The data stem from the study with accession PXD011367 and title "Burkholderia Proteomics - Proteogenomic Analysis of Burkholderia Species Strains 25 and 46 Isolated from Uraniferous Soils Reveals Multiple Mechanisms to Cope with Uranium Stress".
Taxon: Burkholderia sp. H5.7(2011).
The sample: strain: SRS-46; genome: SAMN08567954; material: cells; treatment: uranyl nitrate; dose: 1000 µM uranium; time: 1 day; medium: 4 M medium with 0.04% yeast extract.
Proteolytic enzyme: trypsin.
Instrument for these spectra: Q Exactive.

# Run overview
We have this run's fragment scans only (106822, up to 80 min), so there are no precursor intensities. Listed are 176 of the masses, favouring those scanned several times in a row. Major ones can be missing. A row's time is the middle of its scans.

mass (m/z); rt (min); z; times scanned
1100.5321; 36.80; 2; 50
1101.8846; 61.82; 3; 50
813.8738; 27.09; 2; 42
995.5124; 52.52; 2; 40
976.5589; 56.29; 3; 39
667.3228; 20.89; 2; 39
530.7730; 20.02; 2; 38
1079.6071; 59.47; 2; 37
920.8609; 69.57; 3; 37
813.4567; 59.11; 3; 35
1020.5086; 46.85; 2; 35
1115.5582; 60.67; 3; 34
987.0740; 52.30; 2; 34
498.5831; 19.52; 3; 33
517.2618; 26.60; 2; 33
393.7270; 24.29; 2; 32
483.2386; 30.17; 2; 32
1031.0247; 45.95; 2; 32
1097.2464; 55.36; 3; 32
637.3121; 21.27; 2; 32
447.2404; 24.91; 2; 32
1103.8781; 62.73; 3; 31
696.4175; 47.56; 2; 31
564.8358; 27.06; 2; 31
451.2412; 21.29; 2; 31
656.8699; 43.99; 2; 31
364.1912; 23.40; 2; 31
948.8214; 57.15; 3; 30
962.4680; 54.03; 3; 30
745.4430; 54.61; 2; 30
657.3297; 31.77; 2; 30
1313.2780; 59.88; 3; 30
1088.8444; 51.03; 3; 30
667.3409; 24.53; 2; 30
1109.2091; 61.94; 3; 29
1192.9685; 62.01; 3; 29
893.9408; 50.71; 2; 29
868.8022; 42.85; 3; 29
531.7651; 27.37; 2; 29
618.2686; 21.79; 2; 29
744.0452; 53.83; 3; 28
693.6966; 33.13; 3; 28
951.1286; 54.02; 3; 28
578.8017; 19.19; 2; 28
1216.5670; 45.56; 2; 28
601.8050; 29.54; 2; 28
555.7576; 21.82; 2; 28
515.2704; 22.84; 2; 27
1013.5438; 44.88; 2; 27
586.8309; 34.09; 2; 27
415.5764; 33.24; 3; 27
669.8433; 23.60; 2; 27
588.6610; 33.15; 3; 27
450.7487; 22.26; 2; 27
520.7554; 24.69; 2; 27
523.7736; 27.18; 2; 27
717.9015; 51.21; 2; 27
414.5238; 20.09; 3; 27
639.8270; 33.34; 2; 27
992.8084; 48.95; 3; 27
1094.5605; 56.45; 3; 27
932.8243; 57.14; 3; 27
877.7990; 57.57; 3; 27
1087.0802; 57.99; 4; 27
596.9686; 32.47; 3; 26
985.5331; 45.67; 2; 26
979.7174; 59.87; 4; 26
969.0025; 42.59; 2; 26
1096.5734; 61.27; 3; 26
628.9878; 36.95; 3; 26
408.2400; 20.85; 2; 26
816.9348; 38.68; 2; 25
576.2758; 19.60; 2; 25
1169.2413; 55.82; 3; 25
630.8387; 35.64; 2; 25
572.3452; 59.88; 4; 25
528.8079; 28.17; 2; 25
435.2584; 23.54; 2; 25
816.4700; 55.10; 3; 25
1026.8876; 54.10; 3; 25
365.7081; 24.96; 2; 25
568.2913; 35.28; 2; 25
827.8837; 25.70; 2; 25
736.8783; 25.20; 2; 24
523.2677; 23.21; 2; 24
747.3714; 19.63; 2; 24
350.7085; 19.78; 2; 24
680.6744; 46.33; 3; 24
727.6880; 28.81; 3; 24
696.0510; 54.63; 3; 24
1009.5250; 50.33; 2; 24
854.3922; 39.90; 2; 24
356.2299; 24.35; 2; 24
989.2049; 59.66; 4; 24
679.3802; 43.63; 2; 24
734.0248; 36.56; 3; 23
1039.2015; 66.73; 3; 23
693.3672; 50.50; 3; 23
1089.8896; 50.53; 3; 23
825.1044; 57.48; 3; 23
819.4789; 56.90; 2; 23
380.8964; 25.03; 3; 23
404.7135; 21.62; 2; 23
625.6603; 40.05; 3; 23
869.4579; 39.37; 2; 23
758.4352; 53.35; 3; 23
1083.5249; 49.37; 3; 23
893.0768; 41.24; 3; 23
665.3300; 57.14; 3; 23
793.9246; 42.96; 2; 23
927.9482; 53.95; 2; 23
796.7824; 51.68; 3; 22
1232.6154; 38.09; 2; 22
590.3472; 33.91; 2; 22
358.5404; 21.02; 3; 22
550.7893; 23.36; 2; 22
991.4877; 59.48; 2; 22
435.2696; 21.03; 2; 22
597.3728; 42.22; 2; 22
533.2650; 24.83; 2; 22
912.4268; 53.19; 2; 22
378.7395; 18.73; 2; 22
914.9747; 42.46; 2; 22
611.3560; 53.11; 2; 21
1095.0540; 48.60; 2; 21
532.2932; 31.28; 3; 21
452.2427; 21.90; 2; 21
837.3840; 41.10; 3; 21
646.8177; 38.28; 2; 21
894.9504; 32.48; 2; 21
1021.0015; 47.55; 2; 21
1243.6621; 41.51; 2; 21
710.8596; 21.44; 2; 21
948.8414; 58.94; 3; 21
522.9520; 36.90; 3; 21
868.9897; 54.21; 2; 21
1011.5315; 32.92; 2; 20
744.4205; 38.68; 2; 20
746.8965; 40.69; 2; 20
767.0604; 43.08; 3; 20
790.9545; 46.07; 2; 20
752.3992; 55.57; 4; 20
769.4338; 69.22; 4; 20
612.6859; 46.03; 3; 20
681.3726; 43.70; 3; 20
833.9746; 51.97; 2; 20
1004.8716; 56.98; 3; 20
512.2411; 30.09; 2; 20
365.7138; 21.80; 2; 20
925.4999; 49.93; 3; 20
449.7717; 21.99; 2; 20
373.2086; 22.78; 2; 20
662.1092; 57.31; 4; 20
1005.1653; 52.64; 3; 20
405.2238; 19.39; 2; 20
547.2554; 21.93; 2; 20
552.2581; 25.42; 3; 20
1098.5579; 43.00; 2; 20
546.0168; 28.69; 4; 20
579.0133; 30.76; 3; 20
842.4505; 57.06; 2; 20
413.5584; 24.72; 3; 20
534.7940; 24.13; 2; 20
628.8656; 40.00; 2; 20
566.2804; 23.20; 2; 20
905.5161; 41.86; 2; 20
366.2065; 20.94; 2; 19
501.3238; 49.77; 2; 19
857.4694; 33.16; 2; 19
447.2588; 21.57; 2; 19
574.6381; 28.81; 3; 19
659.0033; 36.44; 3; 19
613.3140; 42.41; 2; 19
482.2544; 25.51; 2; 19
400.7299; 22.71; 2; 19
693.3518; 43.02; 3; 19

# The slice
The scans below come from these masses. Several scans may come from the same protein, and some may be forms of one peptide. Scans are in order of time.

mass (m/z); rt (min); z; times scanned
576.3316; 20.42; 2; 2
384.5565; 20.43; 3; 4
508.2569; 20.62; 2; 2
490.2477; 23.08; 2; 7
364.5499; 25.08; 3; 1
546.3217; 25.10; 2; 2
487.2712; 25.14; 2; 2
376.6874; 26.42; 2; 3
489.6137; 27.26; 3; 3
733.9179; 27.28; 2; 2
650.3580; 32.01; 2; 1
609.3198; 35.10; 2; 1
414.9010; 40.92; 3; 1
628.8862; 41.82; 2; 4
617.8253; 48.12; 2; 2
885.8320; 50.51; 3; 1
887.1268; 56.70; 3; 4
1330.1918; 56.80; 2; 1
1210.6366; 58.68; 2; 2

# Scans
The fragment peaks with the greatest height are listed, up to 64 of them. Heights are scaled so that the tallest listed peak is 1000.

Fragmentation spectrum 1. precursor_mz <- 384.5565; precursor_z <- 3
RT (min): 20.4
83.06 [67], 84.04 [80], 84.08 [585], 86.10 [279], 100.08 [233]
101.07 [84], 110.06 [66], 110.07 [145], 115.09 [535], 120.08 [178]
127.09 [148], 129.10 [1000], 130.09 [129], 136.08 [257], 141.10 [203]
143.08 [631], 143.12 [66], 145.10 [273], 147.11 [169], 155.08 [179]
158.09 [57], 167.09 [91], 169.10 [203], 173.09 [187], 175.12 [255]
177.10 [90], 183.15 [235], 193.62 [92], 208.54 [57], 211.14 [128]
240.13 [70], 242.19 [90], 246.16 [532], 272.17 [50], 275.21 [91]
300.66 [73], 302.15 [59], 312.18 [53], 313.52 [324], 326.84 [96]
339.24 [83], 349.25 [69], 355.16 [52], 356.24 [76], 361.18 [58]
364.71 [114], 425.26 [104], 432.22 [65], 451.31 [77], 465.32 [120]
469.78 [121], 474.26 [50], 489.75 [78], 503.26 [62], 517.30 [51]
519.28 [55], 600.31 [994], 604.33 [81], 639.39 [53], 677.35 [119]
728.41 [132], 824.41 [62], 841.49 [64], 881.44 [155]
Fragment matches: 175.12 = y1 +R; 246.16 = y2 +A; 361.18 = y3 +D; 432.22 = y4 +A; 503.26 = y5 +A; 600.31 = y6 +P; 300.66 = y6++; 728.41 = y7 +K; 364.71 = y7++; 841.49 = y8 +L; 469.78 = y9++ +P; 313.52 = y9+++; 143.08 = b2 +AA; 158.09 = y1-NH3; 115.09 = a2; 240.13 = internal AAP; 339.24 = internal PLK; 355.16 = internal PAAD; 84.08 = imm(K-NH3); 86.10 = imm(L/I)
Best candidate: AAAPLKPAADAR (prob. 99%)

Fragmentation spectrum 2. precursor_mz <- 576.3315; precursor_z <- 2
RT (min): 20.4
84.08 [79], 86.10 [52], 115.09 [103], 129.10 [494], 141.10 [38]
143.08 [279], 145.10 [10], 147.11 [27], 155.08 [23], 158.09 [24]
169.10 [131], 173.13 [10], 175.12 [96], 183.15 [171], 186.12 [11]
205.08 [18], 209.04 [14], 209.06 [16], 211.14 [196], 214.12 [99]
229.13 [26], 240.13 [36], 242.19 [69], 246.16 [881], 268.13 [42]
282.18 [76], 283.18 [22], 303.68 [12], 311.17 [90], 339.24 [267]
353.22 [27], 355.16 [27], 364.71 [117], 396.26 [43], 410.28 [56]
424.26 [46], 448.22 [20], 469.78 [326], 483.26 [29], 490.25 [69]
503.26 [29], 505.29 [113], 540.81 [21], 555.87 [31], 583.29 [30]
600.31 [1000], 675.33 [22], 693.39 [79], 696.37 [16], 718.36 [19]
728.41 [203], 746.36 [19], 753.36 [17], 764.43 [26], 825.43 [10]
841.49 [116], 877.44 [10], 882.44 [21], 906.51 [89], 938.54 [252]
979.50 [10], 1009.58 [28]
The same neutral mass as scan 1, at another charge and at about the same time. Shared peaks include scan 1's y1, y2, y5, y6, y7, y7++, y8 and y9++.
Fragment matches: 175.12 = y1 +R; 246.16 = y2 +A; 503.26 = y5 +AAD; 600.31 = y6 +P; 728.41 = y7 +K; 364.71 = y7++; 841.49 = y8 +L; 938.54 = y9 +P; 469.78 = y9++; 1009.58 = y10 +A; 505.29 = y10++; 540.81 = y11++ +A; 143.08 = b2 +AA; 214.12 = b3 +A; 311.17 = b4 +P; 424.26 = b5 +L; 906.51 = b10; 158.09 = y1-NH3; 229.13 = y2-NH3; 583.29 = y6-NH3; 115.09 = a2; 186.12 = a3; 396.26 = a5; 141.10 = internal AP-CO; 169.10 = internal AP; 183.15 = internal PL-CO; 211.14 = internal PL; 240.13 = internal AAP; 242.19 = internal LK; 282.18 = internal APL; 339.24 = internal PLK; 353.22 = internal AAPL; 355.16 = internal PAAD; 410.28 = internal APLK; 84.08 = imm(K-NH3); 86.10 = imm(L/I)
Best candidate: AAAPLKPAADAR (prob. 99%)

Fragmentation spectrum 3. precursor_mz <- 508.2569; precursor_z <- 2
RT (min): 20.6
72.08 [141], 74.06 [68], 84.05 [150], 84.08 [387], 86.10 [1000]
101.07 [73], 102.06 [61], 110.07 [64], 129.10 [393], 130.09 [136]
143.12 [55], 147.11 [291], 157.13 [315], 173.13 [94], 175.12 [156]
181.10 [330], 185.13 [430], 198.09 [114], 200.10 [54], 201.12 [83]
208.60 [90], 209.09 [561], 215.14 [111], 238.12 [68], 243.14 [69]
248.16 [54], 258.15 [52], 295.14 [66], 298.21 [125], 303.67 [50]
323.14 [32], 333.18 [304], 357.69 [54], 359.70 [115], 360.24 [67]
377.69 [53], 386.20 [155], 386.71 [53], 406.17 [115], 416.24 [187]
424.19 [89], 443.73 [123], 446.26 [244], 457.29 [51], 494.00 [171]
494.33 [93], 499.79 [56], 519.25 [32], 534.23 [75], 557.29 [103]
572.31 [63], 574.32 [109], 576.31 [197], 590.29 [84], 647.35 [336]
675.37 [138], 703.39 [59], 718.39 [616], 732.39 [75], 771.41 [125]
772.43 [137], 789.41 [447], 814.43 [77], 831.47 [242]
Fragment matches: 147.11 = y1 +K; 333.18 = y3 +GE; 446.26 = y4 +L; 574.32 = y5 +Q; 675.37 = y6 +T; 732.39 = y7 +G; 789.41 = y8 +G; 443.73 = y9++ +P; 129.10 = y1-H2O; 130.09 = y1-NH3; 258.15 = y2-H2O; 557.29 = y5-NH3; 357.69 = y7-H2O++; 771.41 = y8-H2O; 386.20 = y8-H2O++; 209.09 = b2-H2O; 323.14 = b4-H2O; 424.19 = b5-H2O; 102.06 = a1; 74.06 = imm(T); 84.05 = imm(E-H2O); 84.08 = imm(K-NH3); 86.10 = imm(L/I); 101.07 = imm(Q)
Best candidate: EPGGTQLGEK (prob. 99%)
Another precursor seems to contribute: ALIAASEGRK, charge 2, m/z 508.30; its peaks: 185.13 = b2; 298.21 = b3; 360.24 = y3; 576.31 = y5; 647.35 = y6; 718.39 = y7; 831.47 = y8

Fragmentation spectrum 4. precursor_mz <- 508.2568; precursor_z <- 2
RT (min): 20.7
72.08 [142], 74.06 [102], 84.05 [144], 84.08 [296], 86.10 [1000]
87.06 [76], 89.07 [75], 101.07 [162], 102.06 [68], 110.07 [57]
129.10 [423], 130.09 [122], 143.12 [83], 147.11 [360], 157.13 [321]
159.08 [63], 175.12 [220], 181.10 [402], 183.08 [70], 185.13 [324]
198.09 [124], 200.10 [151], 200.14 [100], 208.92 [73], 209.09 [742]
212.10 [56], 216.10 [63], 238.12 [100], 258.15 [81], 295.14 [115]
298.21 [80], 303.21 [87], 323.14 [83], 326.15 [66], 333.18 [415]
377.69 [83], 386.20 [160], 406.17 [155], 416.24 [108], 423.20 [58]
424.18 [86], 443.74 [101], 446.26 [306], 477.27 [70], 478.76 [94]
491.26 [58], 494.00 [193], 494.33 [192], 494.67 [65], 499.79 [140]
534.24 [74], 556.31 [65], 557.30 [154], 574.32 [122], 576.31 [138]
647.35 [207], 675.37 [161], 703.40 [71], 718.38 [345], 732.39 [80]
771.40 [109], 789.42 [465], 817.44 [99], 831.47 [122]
The same precursor as scan 3 and at about the same time. The peaks in common include scan 3's y1, y3, y4, y5, y6, y7, y8 and y9++.
Fragment matches: 147.11 = y1 +K; 333.18 = y3 +GE; 446.26 = y4 +L; 574.32 = y5 +Q; 675.37 = y6 +T; 732.39 = y7 +G; 789.42 = y8 +G; 443.74 = y9++ +P; 129.10 = y1-H2O; 130.09 = y1-NH3; 258.15 = y2-H2O; 556.31 = y5-H2O; 557.30 = y5-NH3; 771.40 = y8-H2O; 386.20 = y8-H2O++; 209.09 = b2-H2O; 323.14 = b4-H2O; 424.18 = b5-H2O; 102.06 = a1; 159.08 = internal GT; 198.09 = internal GGT-H2O; 212.10 = internal PGG; 216.10 = internal GGT; 74.06 = imm(T); 84.05 = imm(E-H2O); 84.08 = imm(K-NH3); 86.10 = imm(L/I); 101.07 = imm(Q)
Best candidate: EPGGTQLGEK (prob. 99%)
Another precursor seems to contribute: ALIAASEGRK, charge 2, m/z 508.30; its peaks: 185.13 = b2; 298.21 = b3; 576.31 = y5; 647.35 = y6; 718.38 = y7; 831.47 = y8

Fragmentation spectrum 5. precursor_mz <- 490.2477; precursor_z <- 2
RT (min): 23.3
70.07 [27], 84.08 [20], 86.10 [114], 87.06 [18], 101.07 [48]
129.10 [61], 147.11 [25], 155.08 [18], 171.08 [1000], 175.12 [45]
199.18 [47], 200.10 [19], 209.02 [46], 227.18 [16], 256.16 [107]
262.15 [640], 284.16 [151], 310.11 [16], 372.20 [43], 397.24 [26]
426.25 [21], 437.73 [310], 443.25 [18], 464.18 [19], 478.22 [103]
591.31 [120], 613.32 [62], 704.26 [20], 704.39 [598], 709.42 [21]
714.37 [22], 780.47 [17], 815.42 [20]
Fragment matches: none made
Best candidate: no confident match

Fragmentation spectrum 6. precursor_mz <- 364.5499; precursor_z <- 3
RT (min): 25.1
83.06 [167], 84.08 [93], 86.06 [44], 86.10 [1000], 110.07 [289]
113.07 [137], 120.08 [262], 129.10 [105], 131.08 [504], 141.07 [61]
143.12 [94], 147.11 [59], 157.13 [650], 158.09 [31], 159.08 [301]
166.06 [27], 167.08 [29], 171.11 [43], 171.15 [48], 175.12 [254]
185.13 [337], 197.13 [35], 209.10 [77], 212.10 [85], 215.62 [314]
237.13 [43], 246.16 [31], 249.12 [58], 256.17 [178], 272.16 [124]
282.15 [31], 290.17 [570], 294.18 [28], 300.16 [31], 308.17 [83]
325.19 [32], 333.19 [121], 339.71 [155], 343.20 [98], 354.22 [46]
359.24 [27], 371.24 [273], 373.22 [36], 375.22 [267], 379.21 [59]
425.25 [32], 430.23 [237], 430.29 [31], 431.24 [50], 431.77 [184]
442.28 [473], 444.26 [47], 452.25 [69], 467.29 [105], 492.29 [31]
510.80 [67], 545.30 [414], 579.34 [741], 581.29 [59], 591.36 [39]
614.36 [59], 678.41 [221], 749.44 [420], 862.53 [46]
Fragment matches: 175.12 = y1 +R; 371.24 = y3 +PV; 442.28 = y4 +A; 579.34 = y5 +H; 290.17 = y5++; 678.41 = y6 +V; 339.71 = y6++; 749.44 = y7 +A; 375.22 = y7++; 862.53 = y8 +I; 431.77 = y8++; 467.29 = y9++ +A; 510.80 = y10++ +S; 159.08 = b2 +AS; 343.20 = b4 +AI; 158.09 = y1-NH3; 354.22 = y3-NH3; 425.25 = y4-NH3; 141.07 = b2-H2O; 212.10 = b3-H2O; 325.19 = b4-H2O; 131.08 = a2; 143.12 = internal AV-CO; 157.13 = internal AI-CO; 171.11 = internal AV; 185.13 = internal AI; 197.13 = internal PV; 209.10 = internal HA; 237.13 = internal VH; 256.17 = internal AIA; 272.16 = internal SAI; 308.17 = internal AVH; 379.21 = internal AVHA; 86.10 = imm(L/I); 110.07 = imm(H)
Best candidate: ASAIAVHAPVR (prob. 99%)

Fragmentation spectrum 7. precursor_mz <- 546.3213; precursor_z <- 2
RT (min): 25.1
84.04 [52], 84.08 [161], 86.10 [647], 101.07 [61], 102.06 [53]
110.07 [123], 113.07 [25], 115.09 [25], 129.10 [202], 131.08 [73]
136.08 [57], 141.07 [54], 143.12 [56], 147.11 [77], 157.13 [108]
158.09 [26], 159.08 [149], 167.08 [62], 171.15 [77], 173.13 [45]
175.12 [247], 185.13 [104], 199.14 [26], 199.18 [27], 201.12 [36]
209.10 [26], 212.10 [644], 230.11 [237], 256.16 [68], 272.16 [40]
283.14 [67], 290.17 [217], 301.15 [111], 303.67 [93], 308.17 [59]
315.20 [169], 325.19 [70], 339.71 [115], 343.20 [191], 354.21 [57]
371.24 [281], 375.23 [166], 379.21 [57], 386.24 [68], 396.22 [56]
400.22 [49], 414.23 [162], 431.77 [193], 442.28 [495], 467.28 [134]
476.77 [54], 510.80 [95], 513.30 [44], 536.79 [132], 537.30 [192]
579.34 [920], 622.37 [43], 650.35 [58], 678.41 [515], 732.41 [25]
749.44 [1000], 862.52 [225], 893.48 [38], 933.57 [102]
Same neutral mass as scan 6, at another charge and at about the same time. Recurring here: scan 6's y6, y6++, y7, y7++, y8, y8++, y9++ and y10++.
Fragment matches: 175.12 = y1 +R; 371.24 = y3 +PV; 442.28 = y4 +A; 579.34 = y5 +H; 290.17 = y5++; 678.41 = y6 +V; 339.71 = y6++; 749.44 = y7 +A; 375.23 = y7++; 862.52 = y8 +I; 431.77 = y8++; 933.57 = y9 +A; 467.28 = y9++; 510.80 = y10++ +S; 159.08 = b2 +AS; 230.11 = b3 +A; 343.20 = b4 +I; 414.23 = b5 +A; 513.30 = b6 +V; 158.09 = y1-NH3; 354.21 = y3-NH3; 732.41 = y7-NH3; 141.07 = b2-H2O; 212.10 = b3-H2O; 325.19 = b4-H2O; 396.22 = b5-H2O; 131.08 = a2; 315.20 = a4; 386.24 = a5; 157.13 = internal AI-CO; 185.13 = internal AI; 209.10 = internal HA; 256.16 = internal AIA; 308.17 = internal AVH; 379.21 = internal AVHA; 86.10 = imm(L/I); 110.07 = imm(H)
Best candidate: ASAIAVHAPVR (prob. 99%)

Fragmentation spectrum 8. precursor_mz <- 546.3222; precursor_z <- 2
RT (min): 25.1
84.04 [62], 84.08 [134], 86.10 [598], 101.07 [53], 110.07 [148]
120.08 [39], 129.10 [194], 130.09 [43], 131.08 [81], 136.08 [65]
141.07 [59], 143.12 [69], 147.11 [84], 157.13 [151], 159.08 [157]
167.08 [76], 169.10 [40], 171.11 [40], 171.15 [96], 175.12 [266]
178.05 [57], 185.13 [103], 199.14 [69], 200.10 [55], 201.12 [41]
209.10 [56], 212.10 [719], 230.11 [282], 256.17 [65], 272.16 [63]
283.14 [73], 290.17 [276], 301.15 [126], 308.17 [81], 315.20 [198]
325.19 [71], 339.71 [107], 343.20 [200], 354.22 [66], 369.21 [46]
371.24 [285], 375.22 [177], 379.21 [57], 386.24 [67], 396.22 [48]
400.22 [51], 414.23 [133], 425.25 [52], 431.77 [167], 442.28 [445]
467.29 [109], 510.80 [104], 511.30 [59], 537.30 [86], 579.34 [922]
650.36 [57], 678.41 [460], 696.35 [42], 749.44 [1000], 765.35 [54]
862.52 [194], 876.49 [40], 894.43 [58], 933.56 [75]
The same precursor as scan 7 and at about the same time. The peaks in common include scan 7's y6++, y7, y7++, y8, y8++, y9, y9++ and y10++.
Fragment matches: 175.12 = y1 +R; 371.24 = y3 +PV; 442.28 = y4 +A; 579.34 = y5 +H; 290.17 = y5++; 678.41 = y6 +V; 339.71 = y6++; 749.44 = y7 +A; 375.22 = y7++; 862.52 = y8 +I; 431.77 = y8++; 933.56 = y9 +A; 467.29 = y9++; 510.80 = y10++ +S; 159.08 = b2 +AS; 230.11 = b3 +A; 343.20 = b4 +I; 414.23 = b5 +A; 650.36 = b7 +VH; 354.22 = y3-NH3; 425.25 = y4-NH3; 141.07 = b2-H2O; 212.10 = b3-H2O; 325.19 = b4-H2O; 396.22 = b5-H2O; 131.08 = a2; 315.20 = a4; 386.24 = a5; 143.12 = internal AV-CO; 157.13 = internal AI-CO; 169.10 = internal AP; 171.11 = internal AV; 185.13 = internal AI; 209.10 = internal HA; 256.17 = internal AIA; 272.16 = internal SAI; 308.17 = internal AVH; 379.21 = internal AVHA; 86.10 = imm(L/I); 110.07 = imm(H)
Best candidate: ASAIAVHAPVR (prob. 99%)

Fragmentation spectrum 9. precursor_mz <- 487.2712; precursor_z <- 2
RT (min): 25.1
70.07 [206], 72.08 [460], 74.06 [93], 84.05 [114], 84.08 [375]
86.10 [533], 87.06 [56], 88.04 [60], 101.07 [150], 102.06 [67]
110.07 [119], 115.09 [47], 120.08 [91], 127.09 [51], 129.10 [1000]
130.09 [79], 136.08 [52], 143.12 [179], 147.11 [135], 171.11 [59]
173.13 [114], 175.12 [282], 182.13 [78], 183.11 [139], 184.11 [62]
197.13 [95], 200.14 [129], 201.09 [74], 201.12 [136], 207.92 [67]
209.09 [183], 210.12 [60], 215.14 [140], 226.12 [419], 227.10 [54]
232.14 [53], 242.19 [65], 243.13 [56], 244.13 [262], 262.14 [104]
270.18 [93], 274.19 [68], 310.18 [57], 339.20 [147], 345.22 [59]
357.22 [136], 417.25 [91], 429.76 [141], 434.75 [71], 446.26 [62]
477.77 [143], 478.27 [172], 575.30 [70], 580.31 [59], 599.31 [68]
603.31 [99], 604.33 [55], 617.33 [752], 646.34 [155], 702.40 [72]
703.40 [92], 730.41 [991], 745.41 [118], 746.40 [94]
Fragment matches: 175.12 = y1 +R; 417.25 = y3 +LE; 617.33 = y5 +EA; 730.41 = y6 +L; 429.76 = y7++ +K; 244.13 = b2 +DK; 599.31 = y5-H2O; 226.12 = b2-H2O; 227.10 = b2-NH3; 339.20 = b3-H2O; 88.04 = a1; 478.27 = p-H2O++; 84.05 = imm(E-H2O); 84.08 = imm(K-NH3); 86.10 = imm(L/I); 102.06 = imm(E)
Best candidate: DKLEALER (prob. 85%)

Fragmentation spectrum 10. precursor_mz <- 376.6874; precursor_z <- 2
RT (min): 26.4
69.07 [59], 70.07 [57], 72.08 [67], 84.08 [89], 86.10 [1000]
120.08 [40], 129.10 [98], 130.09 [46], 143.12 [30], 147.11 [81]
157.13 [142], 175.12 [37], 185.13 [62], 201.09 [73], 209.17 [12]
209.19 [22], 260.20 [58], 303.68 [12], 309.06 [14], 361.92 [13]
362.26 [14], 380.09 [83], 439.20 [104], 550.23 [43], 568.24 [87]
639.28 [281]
Fragment matches: none made
Best candidate: no reliable match

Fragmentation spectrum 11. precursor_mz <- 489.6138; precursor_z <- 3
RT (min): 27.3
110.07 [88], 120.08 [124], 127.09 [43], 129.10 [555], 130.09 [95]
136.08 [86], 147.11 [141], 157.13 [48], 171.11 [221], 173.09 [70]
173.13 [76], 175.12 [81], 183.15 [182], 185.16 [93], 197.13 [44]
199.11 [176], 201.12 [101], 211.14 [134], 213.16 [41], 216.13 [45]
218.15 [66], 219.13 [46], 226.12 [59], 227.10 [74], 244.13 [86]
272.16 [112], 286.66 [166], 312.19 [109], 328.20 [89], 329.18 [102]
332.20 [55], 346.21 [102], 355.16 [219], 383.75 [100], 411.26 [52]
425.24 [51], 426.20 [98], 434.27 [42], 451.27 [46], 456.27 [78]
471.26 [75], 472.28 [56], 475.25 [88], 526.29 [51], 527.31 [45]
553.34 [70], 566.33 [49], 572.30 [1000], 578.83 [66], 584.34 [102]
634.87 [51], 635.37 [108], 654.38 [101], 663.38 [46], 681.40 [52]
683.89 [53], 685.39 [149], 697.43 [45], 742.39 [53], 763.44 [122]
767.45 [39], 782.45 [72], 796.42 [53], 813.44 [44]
Fragment matches: 147.11 = y1 +K; 218.15 = y2 +A; 346.21 = y3 +Q; 475.25 = y4 +E; 572.30 = y5 +P; 286.66 = y5++; 685.39 = y6 +I; 813.44 = y7 +Q; 634.87 = y11++; 199.11 = b2 +TP; 312.19 = b3 +L; 411.26 = b4 +V; 526.29 = b5 +D; 654.38 = b6 +K; 782.45 = b7 +Q; 129.10 = y1-H2O; 130.09 = y1-NH3; 201.12 = y2-NH3; 328.20 = y3-H2O; 329.18 = y3-NH3; 796.42 = y7-NH3; 171.11 = a2; 183.15 = internal PL-CO; 185.16 = internal LV-CO; 211.14 = internal PL; 213.16 = internal LV; 216.13 = internal DK-CO; 227.10 = internal PE; 244.13 = internal DK; 355.16 = internal PEQ; 425.24 = internal PLVD; 426.20 = internal PEQA; 553.34 = internal PLVDK; 681.40 = internal PLVDKQ
Best candidate: TPLVDKQIPEQAK (prob. 99%)

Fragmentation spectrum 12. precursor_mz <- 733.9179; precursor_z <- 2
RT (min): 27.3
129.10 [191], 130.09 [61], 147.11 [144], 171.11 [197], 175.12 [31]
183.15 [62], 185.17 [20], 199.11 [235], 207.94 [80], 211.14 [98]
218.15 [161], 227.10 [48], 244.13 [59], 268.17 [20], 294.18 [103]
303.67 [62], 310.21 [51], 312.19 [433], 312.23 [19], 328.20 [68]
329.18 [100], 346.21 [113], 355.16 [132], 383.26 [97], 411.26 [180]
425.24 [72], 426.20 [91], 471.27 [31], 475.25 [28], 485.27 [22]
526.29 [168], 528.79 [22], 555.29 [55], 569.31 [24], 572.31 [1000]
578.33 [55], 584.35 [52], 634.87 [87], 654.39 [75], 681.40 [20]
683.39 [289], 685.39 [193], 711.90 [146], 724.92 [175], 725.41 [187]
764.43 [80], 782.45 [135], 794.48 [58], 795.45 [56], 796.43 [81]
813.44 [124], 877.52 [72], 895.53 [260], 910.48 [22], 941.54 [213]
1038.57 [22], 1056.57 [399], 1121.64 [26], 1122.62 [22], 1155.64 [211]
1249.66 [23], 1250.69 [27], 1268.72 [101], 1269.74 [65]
Same neutral mass as scan 11, in a different charge state and at about the same time. Recurring here: scan 11's y1, y2, y3, y4, y5, y6, y7 and y11++.
Fragment matches: 147.11 = y1 +K; 218.15 = y2 +A; 346.21 = y3 +Q; 475.25 = y4 +E; 572.31 = y5 +P; 685.39 = y6 +I; 813.44 = y7 +Q; 941.54 = y8 +K; 471.27 = y8++; 1056.57 = y9 +D; 528.79 = y9++; 1155.64 = y10 +V; 578.33 = y10++; 1268.72 = y11 +L; 634.87 = y11++; 683.39 = y12++ +P; 199.11 = b2 +TP; 312.19 = b3 +L; 411.26 = b4 +V; 526.29 = b5 +D; 654.39 = b6 +K; 782.45 = b7 +Q; 895.53 = b8 +I; 129.10 = y1-H2O; 130.09 = y1-NH3; 328.20 = y3-H2O; 329.18 = y3-NH3; 795.45 = y7-H2O; 294.18 = b3-H2O; 764.43 = b7-H2O; 877.52 = b8-H2O; 171.11 = a2; 383.26 = a4; 724.92 = p-H2O++; 725.41 = p-NH3++; 183.15 = internal PL-CO; 211.14 = internal PL; 227.10 = internal PE; 244.13 = internal DK; 310.21 = internal PLV; 355.16 = internal PEQ; 425.24 = internal PLVD; 485.27 = internal DKQI
Best candidate: TPLVDKQIPEQAK (prob. 99%)

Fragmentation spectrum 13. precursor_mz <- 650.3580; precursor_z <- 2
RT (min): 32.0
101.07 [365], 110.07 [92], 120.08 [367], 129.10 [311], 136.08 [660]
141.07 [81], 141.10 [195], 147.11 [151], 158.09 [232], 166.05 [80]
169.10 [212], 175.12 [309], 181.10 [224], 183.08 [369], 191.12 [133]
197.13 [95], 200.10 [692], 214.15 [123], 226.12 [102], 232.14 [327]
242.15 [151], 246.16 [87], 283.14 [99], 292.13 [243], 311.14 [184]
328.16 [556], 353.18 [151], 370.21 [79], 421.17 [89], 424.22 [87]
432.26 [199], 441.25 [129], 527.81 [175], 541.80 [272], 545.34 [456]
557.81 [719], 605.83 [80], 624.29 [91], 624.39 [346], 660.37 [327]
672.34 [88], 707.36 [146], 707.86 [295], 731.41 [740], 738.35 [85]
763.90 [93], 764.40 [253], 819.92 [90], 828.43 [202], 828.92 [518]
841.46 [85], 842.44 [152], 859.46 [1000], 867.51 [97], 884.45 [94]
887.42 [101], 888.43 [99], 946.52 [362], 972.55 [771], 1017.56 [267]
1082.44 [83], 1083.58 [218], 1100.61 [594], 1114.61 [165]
Fragment matches: 175.12 = y1 +R; 246.16 = y2 +A; 432.26 = y4 +SV; 545.34 = y5 +L; 660.37 = y6 +D; 731.41 = y7 +A; 859.46 = y8 +Q; 972.55 = y9 +L; 1100.61 = y10 +Q; 200.10 = b2 +AQ; 328.16 = b3 +Q; 441.25 = b4 +L; 158.09 = y1-NH3; 841.46 = y8-H2O; 842.44 = y8-NH3; 1083.58 = y10-NH3; 541.80 = y10-H2O++; 605.83 = y11-H2O++; 183.08 = b2-NH3; 311.14 = b3-NH3; 424.22 = b4-NH3; 738.35 = b7-NH3; 214.15 = internal QL-CO; 242.15 = internal QL; 370.21 = internal QQL; 101.07 = imm(Q)
Best candidate: AQQLQADLSVAR (prob. 99%)

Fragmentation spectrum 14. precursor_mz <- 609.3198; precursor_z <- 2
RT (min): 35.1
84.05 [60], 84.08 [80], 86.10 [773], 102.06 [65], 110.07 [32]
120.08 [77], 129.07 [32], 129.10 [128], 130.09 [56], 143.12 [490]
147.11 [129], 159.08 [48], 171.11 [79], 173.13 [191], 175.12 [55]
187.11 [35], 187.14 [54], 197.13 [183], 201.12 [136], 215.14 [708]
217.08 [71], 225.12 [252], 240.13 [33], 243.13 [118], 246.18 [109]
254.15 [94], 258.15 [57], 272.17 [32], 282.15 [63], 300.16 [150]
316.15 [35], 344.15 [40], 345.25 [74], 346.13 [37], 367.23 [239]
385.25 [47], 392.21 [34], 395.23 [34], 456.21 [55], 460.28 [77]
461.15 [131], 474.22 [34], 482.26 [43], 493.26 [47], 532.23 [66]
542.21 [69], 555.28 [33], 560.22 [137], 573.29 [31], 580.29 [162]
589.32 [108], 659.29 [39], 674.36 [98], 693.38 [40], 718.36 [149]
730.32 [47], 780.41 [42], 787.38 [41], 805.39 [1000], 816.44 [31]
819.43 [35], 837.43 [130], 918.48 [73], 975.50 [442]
Fragment matches: 147.11 = y1 +K; 246.18 = y2 +V; 345.25 = y3 +V; 589.32 = y5 +DE; 718.36 = y6 +E; 805.39 = y7 +S; 918.48 = y8 +I; 975.50 = y9 +G; 243.13 = b2 +EL; 300.16 = b3 +G; 129.10 = y1-H2O; 130.09 = y1-NH3; 787.38 = y7-H2O; 225.12 = b2-H2O; 282.15 = b3-H2O; 395.23 = b4-H2O; 482.26 = b5-H2O; 102.06 = a1; 215.14 = a2; 143.12 = internal LG-CO; 171.11 = internal LG; 173.13 = internal IS-CO; 201.12 = internal IS; 217.08 = internal SE; 240.13 = internal GIS-H2O; 258.15 = internal GIS; 344.15 = internal DEV; 461.15 = internal SEDE; 84.05 = imm(E-H2O); 84.08 = imm(K-NH3); 86.10 = imm(L/I)
Best candidate: ELGISEDEVVK (prob. 99%)

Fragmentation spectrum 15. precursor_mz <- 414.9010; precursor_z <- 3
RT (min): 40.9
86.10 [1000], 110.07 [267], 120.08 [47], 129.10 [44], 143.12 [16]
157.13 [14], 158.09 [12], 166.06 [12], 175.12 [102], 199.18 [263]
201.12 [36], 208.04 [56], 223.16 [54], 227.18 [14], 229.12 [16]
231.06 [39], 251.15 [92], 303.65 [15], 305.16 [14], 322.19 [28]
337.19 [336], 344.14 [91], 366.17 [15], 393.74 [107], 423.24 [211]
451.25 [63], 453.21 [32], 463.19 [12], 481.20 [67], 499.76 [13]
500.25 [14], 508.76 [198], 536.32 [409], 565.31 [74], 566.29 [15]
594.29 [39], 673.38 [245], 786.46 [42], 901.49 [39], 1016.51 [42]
Fragment matches: 175.12 = y1 +R; 322.19 = y2 +F; 423.24 = y3 +T; 536.32 = y4 +I; 673.38 = y5 +H; 337.19 = y5++; 786.46 = y6 +L; 393.74 = y6++; 901.49 = y7 +D; 451.25 = y7++; 1016.51 = y8 +D; 508.76 = y8++; 565.31 = y9++ +I; 227.18 = b2 +LI; 158.09 = y1-NH3; 305.16 = y2-NH3; 499.76 = y8-H2O++; 500.25 = y8-NH3++; 199.18 = a2; 201.12 = internal ID-CO; 223.16 = internal LH-CO; 229.12 = internal ID; 231.06 = internal DD; 251.15 = internal LH; 344.14 = internal IDD; 481.20 = internal DDLH; 86.10 = imm(L/I); 110.07 = imm(H); 120.08 = imm(F)
Best candidate: LIDDLHITFR (prob. 99%)

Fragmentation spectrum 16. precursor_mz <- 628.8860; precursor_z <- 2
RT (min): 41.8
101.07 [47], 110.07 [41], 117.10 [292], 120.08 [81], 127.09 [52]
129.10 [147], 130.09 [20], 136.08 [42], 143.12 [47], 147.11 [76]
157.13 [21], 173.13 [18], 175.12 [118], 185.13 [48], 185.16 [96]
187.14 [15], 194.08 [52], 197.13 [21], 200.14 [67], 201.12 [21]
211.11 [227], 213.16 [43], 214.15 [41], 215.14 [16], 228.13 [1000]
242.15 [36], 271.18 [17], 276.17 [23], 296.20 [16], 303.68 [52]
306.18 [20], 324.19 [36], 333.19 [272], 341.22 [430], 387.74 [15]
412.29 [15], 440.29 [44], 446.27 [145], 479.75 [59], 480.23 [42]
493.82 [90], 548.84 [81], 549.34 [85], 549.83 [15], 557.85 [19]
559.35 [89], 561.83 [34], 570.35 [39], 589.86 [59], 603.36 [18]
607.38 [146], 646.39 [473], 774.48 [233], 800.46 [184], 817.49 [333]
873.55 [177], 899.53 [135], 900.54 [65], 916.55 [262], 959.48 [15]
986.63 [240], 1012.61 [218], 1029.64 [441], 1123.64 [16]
Fragment matches: none made
Best candidate: no reliable match

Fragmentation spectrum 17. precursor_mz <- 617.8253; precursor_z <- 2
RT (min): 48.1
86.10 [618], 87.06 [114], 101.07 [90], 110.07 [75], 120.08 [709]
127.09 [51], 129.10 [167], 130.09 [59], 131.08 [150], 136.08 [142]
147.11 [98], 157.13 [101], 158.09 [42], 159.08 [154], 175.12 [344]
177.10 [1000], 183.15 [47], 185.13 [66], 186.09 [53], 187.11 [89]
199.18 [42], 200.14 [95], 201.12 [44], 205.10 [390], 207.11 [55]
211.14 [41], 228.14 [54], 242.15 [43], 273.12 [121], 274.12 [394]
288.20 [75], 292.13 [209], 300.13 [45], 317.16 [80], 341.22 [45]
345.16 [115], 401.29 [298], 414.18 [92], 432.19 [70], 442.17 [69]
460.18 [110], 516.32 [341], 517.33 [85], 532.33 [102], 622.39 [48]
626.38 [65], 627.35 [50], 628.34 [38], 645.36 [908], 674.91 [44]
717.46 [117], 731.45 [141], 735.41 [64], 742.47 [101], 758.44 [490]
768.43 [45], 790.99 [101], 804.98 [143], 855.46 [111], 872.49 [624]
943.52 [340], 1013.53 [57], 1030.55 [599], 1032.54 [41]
Fragment matches: none made
Best candidate: no confident match

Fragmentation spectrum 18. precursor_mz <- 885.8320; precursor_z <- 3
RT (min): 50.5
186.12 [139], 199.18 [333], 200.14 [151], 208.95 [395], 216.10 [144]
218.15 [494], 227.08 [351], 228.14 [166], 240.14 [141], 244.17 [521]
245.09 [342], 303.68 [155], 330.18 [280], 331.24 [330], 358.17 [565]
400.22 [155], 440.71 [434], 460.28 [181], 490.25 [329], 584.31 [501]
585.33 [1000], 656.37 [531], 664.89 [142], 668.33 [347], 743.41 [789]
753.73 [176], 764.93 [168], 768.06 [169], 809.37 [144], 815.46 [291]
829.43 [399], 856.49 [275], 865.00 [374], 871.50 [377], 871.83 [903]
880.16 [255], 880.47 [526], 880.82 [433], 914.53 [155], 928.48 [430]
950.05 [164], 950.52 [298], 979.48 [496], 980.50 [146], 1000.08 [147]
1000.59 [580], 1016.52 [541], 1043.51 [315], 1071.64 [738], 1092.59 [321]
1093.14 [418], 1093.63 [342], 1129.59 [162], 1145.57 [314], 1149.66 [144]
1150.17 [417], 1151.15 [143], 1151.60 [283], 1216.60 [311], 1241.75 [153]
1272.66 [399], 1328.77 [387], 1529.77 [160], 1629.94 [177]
Fragment matches: none made
Best candidate: not identified

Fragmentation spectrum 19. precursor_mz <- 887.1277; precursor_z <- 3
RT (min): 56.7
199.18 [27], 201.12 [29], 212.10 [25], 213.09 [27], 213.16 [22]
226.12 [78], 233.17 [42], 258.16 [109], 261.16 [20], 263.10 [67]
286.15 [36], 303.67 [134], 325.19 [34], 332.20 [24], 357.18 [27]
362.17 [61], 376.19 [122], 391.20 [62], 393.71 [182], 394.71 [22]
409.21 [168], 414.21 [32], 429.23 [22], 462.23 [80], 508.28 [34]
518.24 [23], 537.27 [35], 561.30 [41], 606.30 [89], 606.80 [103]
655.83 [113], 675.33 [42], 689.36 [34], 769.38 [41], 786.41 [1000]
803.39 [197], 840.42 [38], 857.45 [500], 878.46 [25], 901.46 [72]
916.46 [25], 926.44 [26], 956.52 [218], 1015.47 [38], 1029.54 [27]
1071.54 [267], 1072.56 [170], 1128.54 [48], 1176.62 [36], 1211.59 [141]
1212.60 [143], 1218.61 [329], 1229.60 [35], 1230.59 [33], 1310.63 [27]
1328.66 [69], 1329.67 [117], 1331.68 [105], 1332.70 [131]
Fragment matches: 391.20 = y3 +SER; 462.23 = y4 +A; 561.30 = y5 +V; 689.36 = y6 +Q; 786.41 = y7 +P; 393.71 = y7++; 857.45 = y8 +A; 429.23 = y8++; 956.52 = y9 +V; 1071.54 = y10 +D; 1218.61 = y11 +F; 1331.68 = y12 +L; 286.15 = b2 +WV; 414.21 = b3 +Q; 675.33 = b6 +GGF; 803.39 = b7 +Q; 1015.47 = b9 +PD; 1128.54 = b10 +L; 1229.60 = b11 +T; 1328.66 = b12 +V; 769.38 = y7-NH3; 840.42 = y8-NH3; 1211.59 = b11-H2O; 258.16 = a2; 201.12 = internal TV; 213.09 = internal PD; 213.16 = internal VL; 226.12 = internal QP; 233.17 = internal LF-CO; 261.16 = internal LF; 263.10 = internal FD; 325.19 = internal PQV; 362.17 = internal FDV; 376.19 = internal LFD; 1212.60 = b11-H2O isotope
Best candidate: WVQGGFQPDLTVLFDVAPQVASER (prob. 99%)

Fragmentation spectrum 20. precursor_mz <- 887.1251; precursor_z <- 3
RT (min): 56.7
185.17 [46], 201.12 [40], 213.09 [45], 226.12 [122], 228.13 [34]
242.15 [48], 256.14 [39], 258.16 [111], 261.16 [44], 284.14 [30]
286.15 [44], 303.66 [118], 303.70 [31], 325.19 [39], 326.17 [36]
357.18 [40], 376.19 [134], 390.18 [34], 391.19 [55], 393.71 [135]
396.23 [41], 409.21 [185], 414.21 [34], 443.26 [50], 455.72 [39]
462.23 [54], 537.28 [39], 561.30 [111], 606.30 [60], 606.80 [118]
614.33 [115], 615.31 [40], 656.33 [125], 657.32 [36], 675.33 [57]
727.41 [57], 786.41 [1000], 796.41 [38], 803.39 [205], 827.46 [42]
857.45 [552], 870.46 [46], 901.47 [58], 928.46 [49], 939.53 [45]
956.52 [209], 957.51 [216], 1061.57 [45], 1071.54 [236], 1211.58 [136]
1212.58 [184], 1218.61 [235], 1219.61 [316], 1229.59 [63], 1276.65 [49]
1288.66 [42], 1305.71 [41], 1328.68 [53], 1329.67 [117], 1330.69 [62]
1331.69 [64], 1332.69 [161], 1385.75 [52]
Same precursor as scan 19 and at about the same time. The peaks in common include scan 19's y5, y7, y7++, y8, y9, y10, y11 and y12.
Fragment matches: 391.19 = y3 +SER; 462.23 = y4 +A; 561.30 = y5 +V; 786.41 = y7 +PQ; 393.71 = y7++; 857.45 = y8 +A; 956.52 = y9 +V; 1071.54 = y10 +D; 1218.61 = y11 +F; 1331.69 = y12 +L; 286.15 = b2 +WV; 414.21 = b3 +Q; 675.33 = b6 +GGF; 803.39 = b7 +Q; 1229.59 = b11; 1328.68 = b12 +V; 657.32 = b6-H2O; 1211.58 = b11-H2O; 1212.58 = b11-NH3; 258.16 = a2; 201.12 = internal TV; 213.09 = internal PD; 226.12 = internal QP; 228.13 = internal VQ; 261.16 = internal LF; 325.19 = internal PQV; 326.17 = internal PDL; 376.19 = internal LFD; 390.18 = internal QGGF; 396.23 = internal VAPQ; 957.51 = y9 isotope; 1219.61 = y11 isotope
Best candidate: WVQGGFQPDLTVLFDVAPQVASER (prob. 99%)

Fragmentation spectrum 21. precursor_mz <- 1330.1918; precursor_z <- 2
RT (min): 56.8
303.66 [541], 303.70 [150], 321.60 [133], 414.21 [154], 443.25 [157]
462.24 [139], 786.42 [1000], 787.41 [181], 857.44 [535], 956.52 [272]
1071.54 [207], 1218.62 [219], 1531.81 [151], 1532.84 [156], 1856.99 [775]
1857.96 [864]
Same neutral mass as scan 19, in a different charge state and at about the same time. Recurring here: scan 19's b3, y4, y7, y8, y9, y10 and y11.
Fragment matches: 462.24 = y4; 786.42 = y7 +PQV; 857.44 = y8 +A; 956.52 = y9 +V; 1071.54 = y10 +D; 1218.62 = y11 +F; 1531.81 = y14 +TVL; 1856.99 = y17 +PDL; 414.21 = b3 +WVQ
Best candidate: WVQGGFQPDLTVLFDVAPQVASER (prob. 90%)

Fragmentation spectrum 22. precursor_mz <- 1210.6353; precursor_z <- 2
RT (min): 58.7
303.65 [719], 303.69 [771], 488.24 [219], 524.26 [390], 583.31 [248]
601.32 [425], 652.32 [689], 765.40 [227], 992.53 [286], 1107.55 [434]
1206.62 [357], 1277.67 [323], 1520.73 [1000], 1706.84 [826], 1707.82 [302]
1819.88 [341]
Fragment matches: 524.26 = y3 +WYR; 652.32 = y4 +Q; 765.40 = y5 +L; 992.53 = y7 +QV; 1107.55 = y8 +D; 1206.62 = y9 +V; 1277.67 = y10 +A; 1520.73 = y12 +DQ; 1706.84 = y14 +SV; 601.32 = b6; 583.31 = b6-H2O
Best candidate: LLDTSALSVDQAVDQVLQWYR (prob. 99%)

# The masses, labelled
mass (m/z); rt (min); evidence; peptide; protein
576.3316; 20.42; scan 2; AAAPLKPAADAR; a variant or close relative of cmk
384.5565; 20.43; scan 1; AAAPLKPAADAR; a variant or close relative of cmk
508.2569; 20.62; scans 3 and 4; EPGGTQLGEK; tmk
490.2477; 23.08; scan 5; unassigned; -
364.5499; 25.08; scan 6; ASAIAVHAPVR; cmk
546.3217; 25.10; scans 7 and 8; ASAIAVHAPVR; cmk
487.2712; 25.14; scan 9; DKLEALER; tmk
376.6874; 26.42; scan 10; unassigned; -
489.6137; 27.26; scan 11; TPLVDKQIPEQAK; 3-hydroxybutyrate dehydrogenase (A0A119V0Z6)
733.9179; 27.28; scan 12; TPLVDKQIPEQAK; 3-hydroxybutyrate dehydrogenase (A0A119V0Z6)
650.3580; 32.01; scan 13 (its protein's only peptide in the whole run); AQQLQADLSVAR; DUF2968 domain-containing protein (A0AA88Z9H3) (rests on one peptide)
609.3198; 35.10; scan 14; ELGISEDEVVK; 3-hydroxybutyrate dehydrogenase (A0A119V0Z6)
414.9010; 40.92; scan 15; LIDDLHITFR; cmk
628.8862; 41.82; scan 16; unassigned; -
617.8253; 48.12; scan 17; unassigned; -
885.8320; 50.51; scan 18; unassigned; -
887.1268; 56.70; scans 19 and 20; WVQGGFQPDLTVLFDVAPQVASER; tmk
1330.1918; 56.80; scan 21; WVQGGFQPDLTVLFDVAPQVASER; tmk
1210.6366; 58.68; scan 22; LLDTSALSVDQAVDQVLQWYR; cmk

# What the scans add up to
- Scans 1, 2, 6, 7, 8, 15 and 22: 4 peptides of Cytidylate kinase (cmk, A0A119XAQ5, Burkholderia ubonensis) or of its close relatives.
- Scans 3, 4, 9, 19, 20 and 21: 3 peptides of Thymidylate kinase (tmk, A0ABD4E8V8, Burkholderia ubonensis). These scans cover residues 44-53 and 116-147 of its 206 residues.
- Scans 11, 12 and 14: 2 peptides of 3-hydroxybutyrate dehydrogenase (WM16_28660, A0A119V0Z6, Burkholderia ubonensis). These scans cover residues 191-214 of its 261 residues.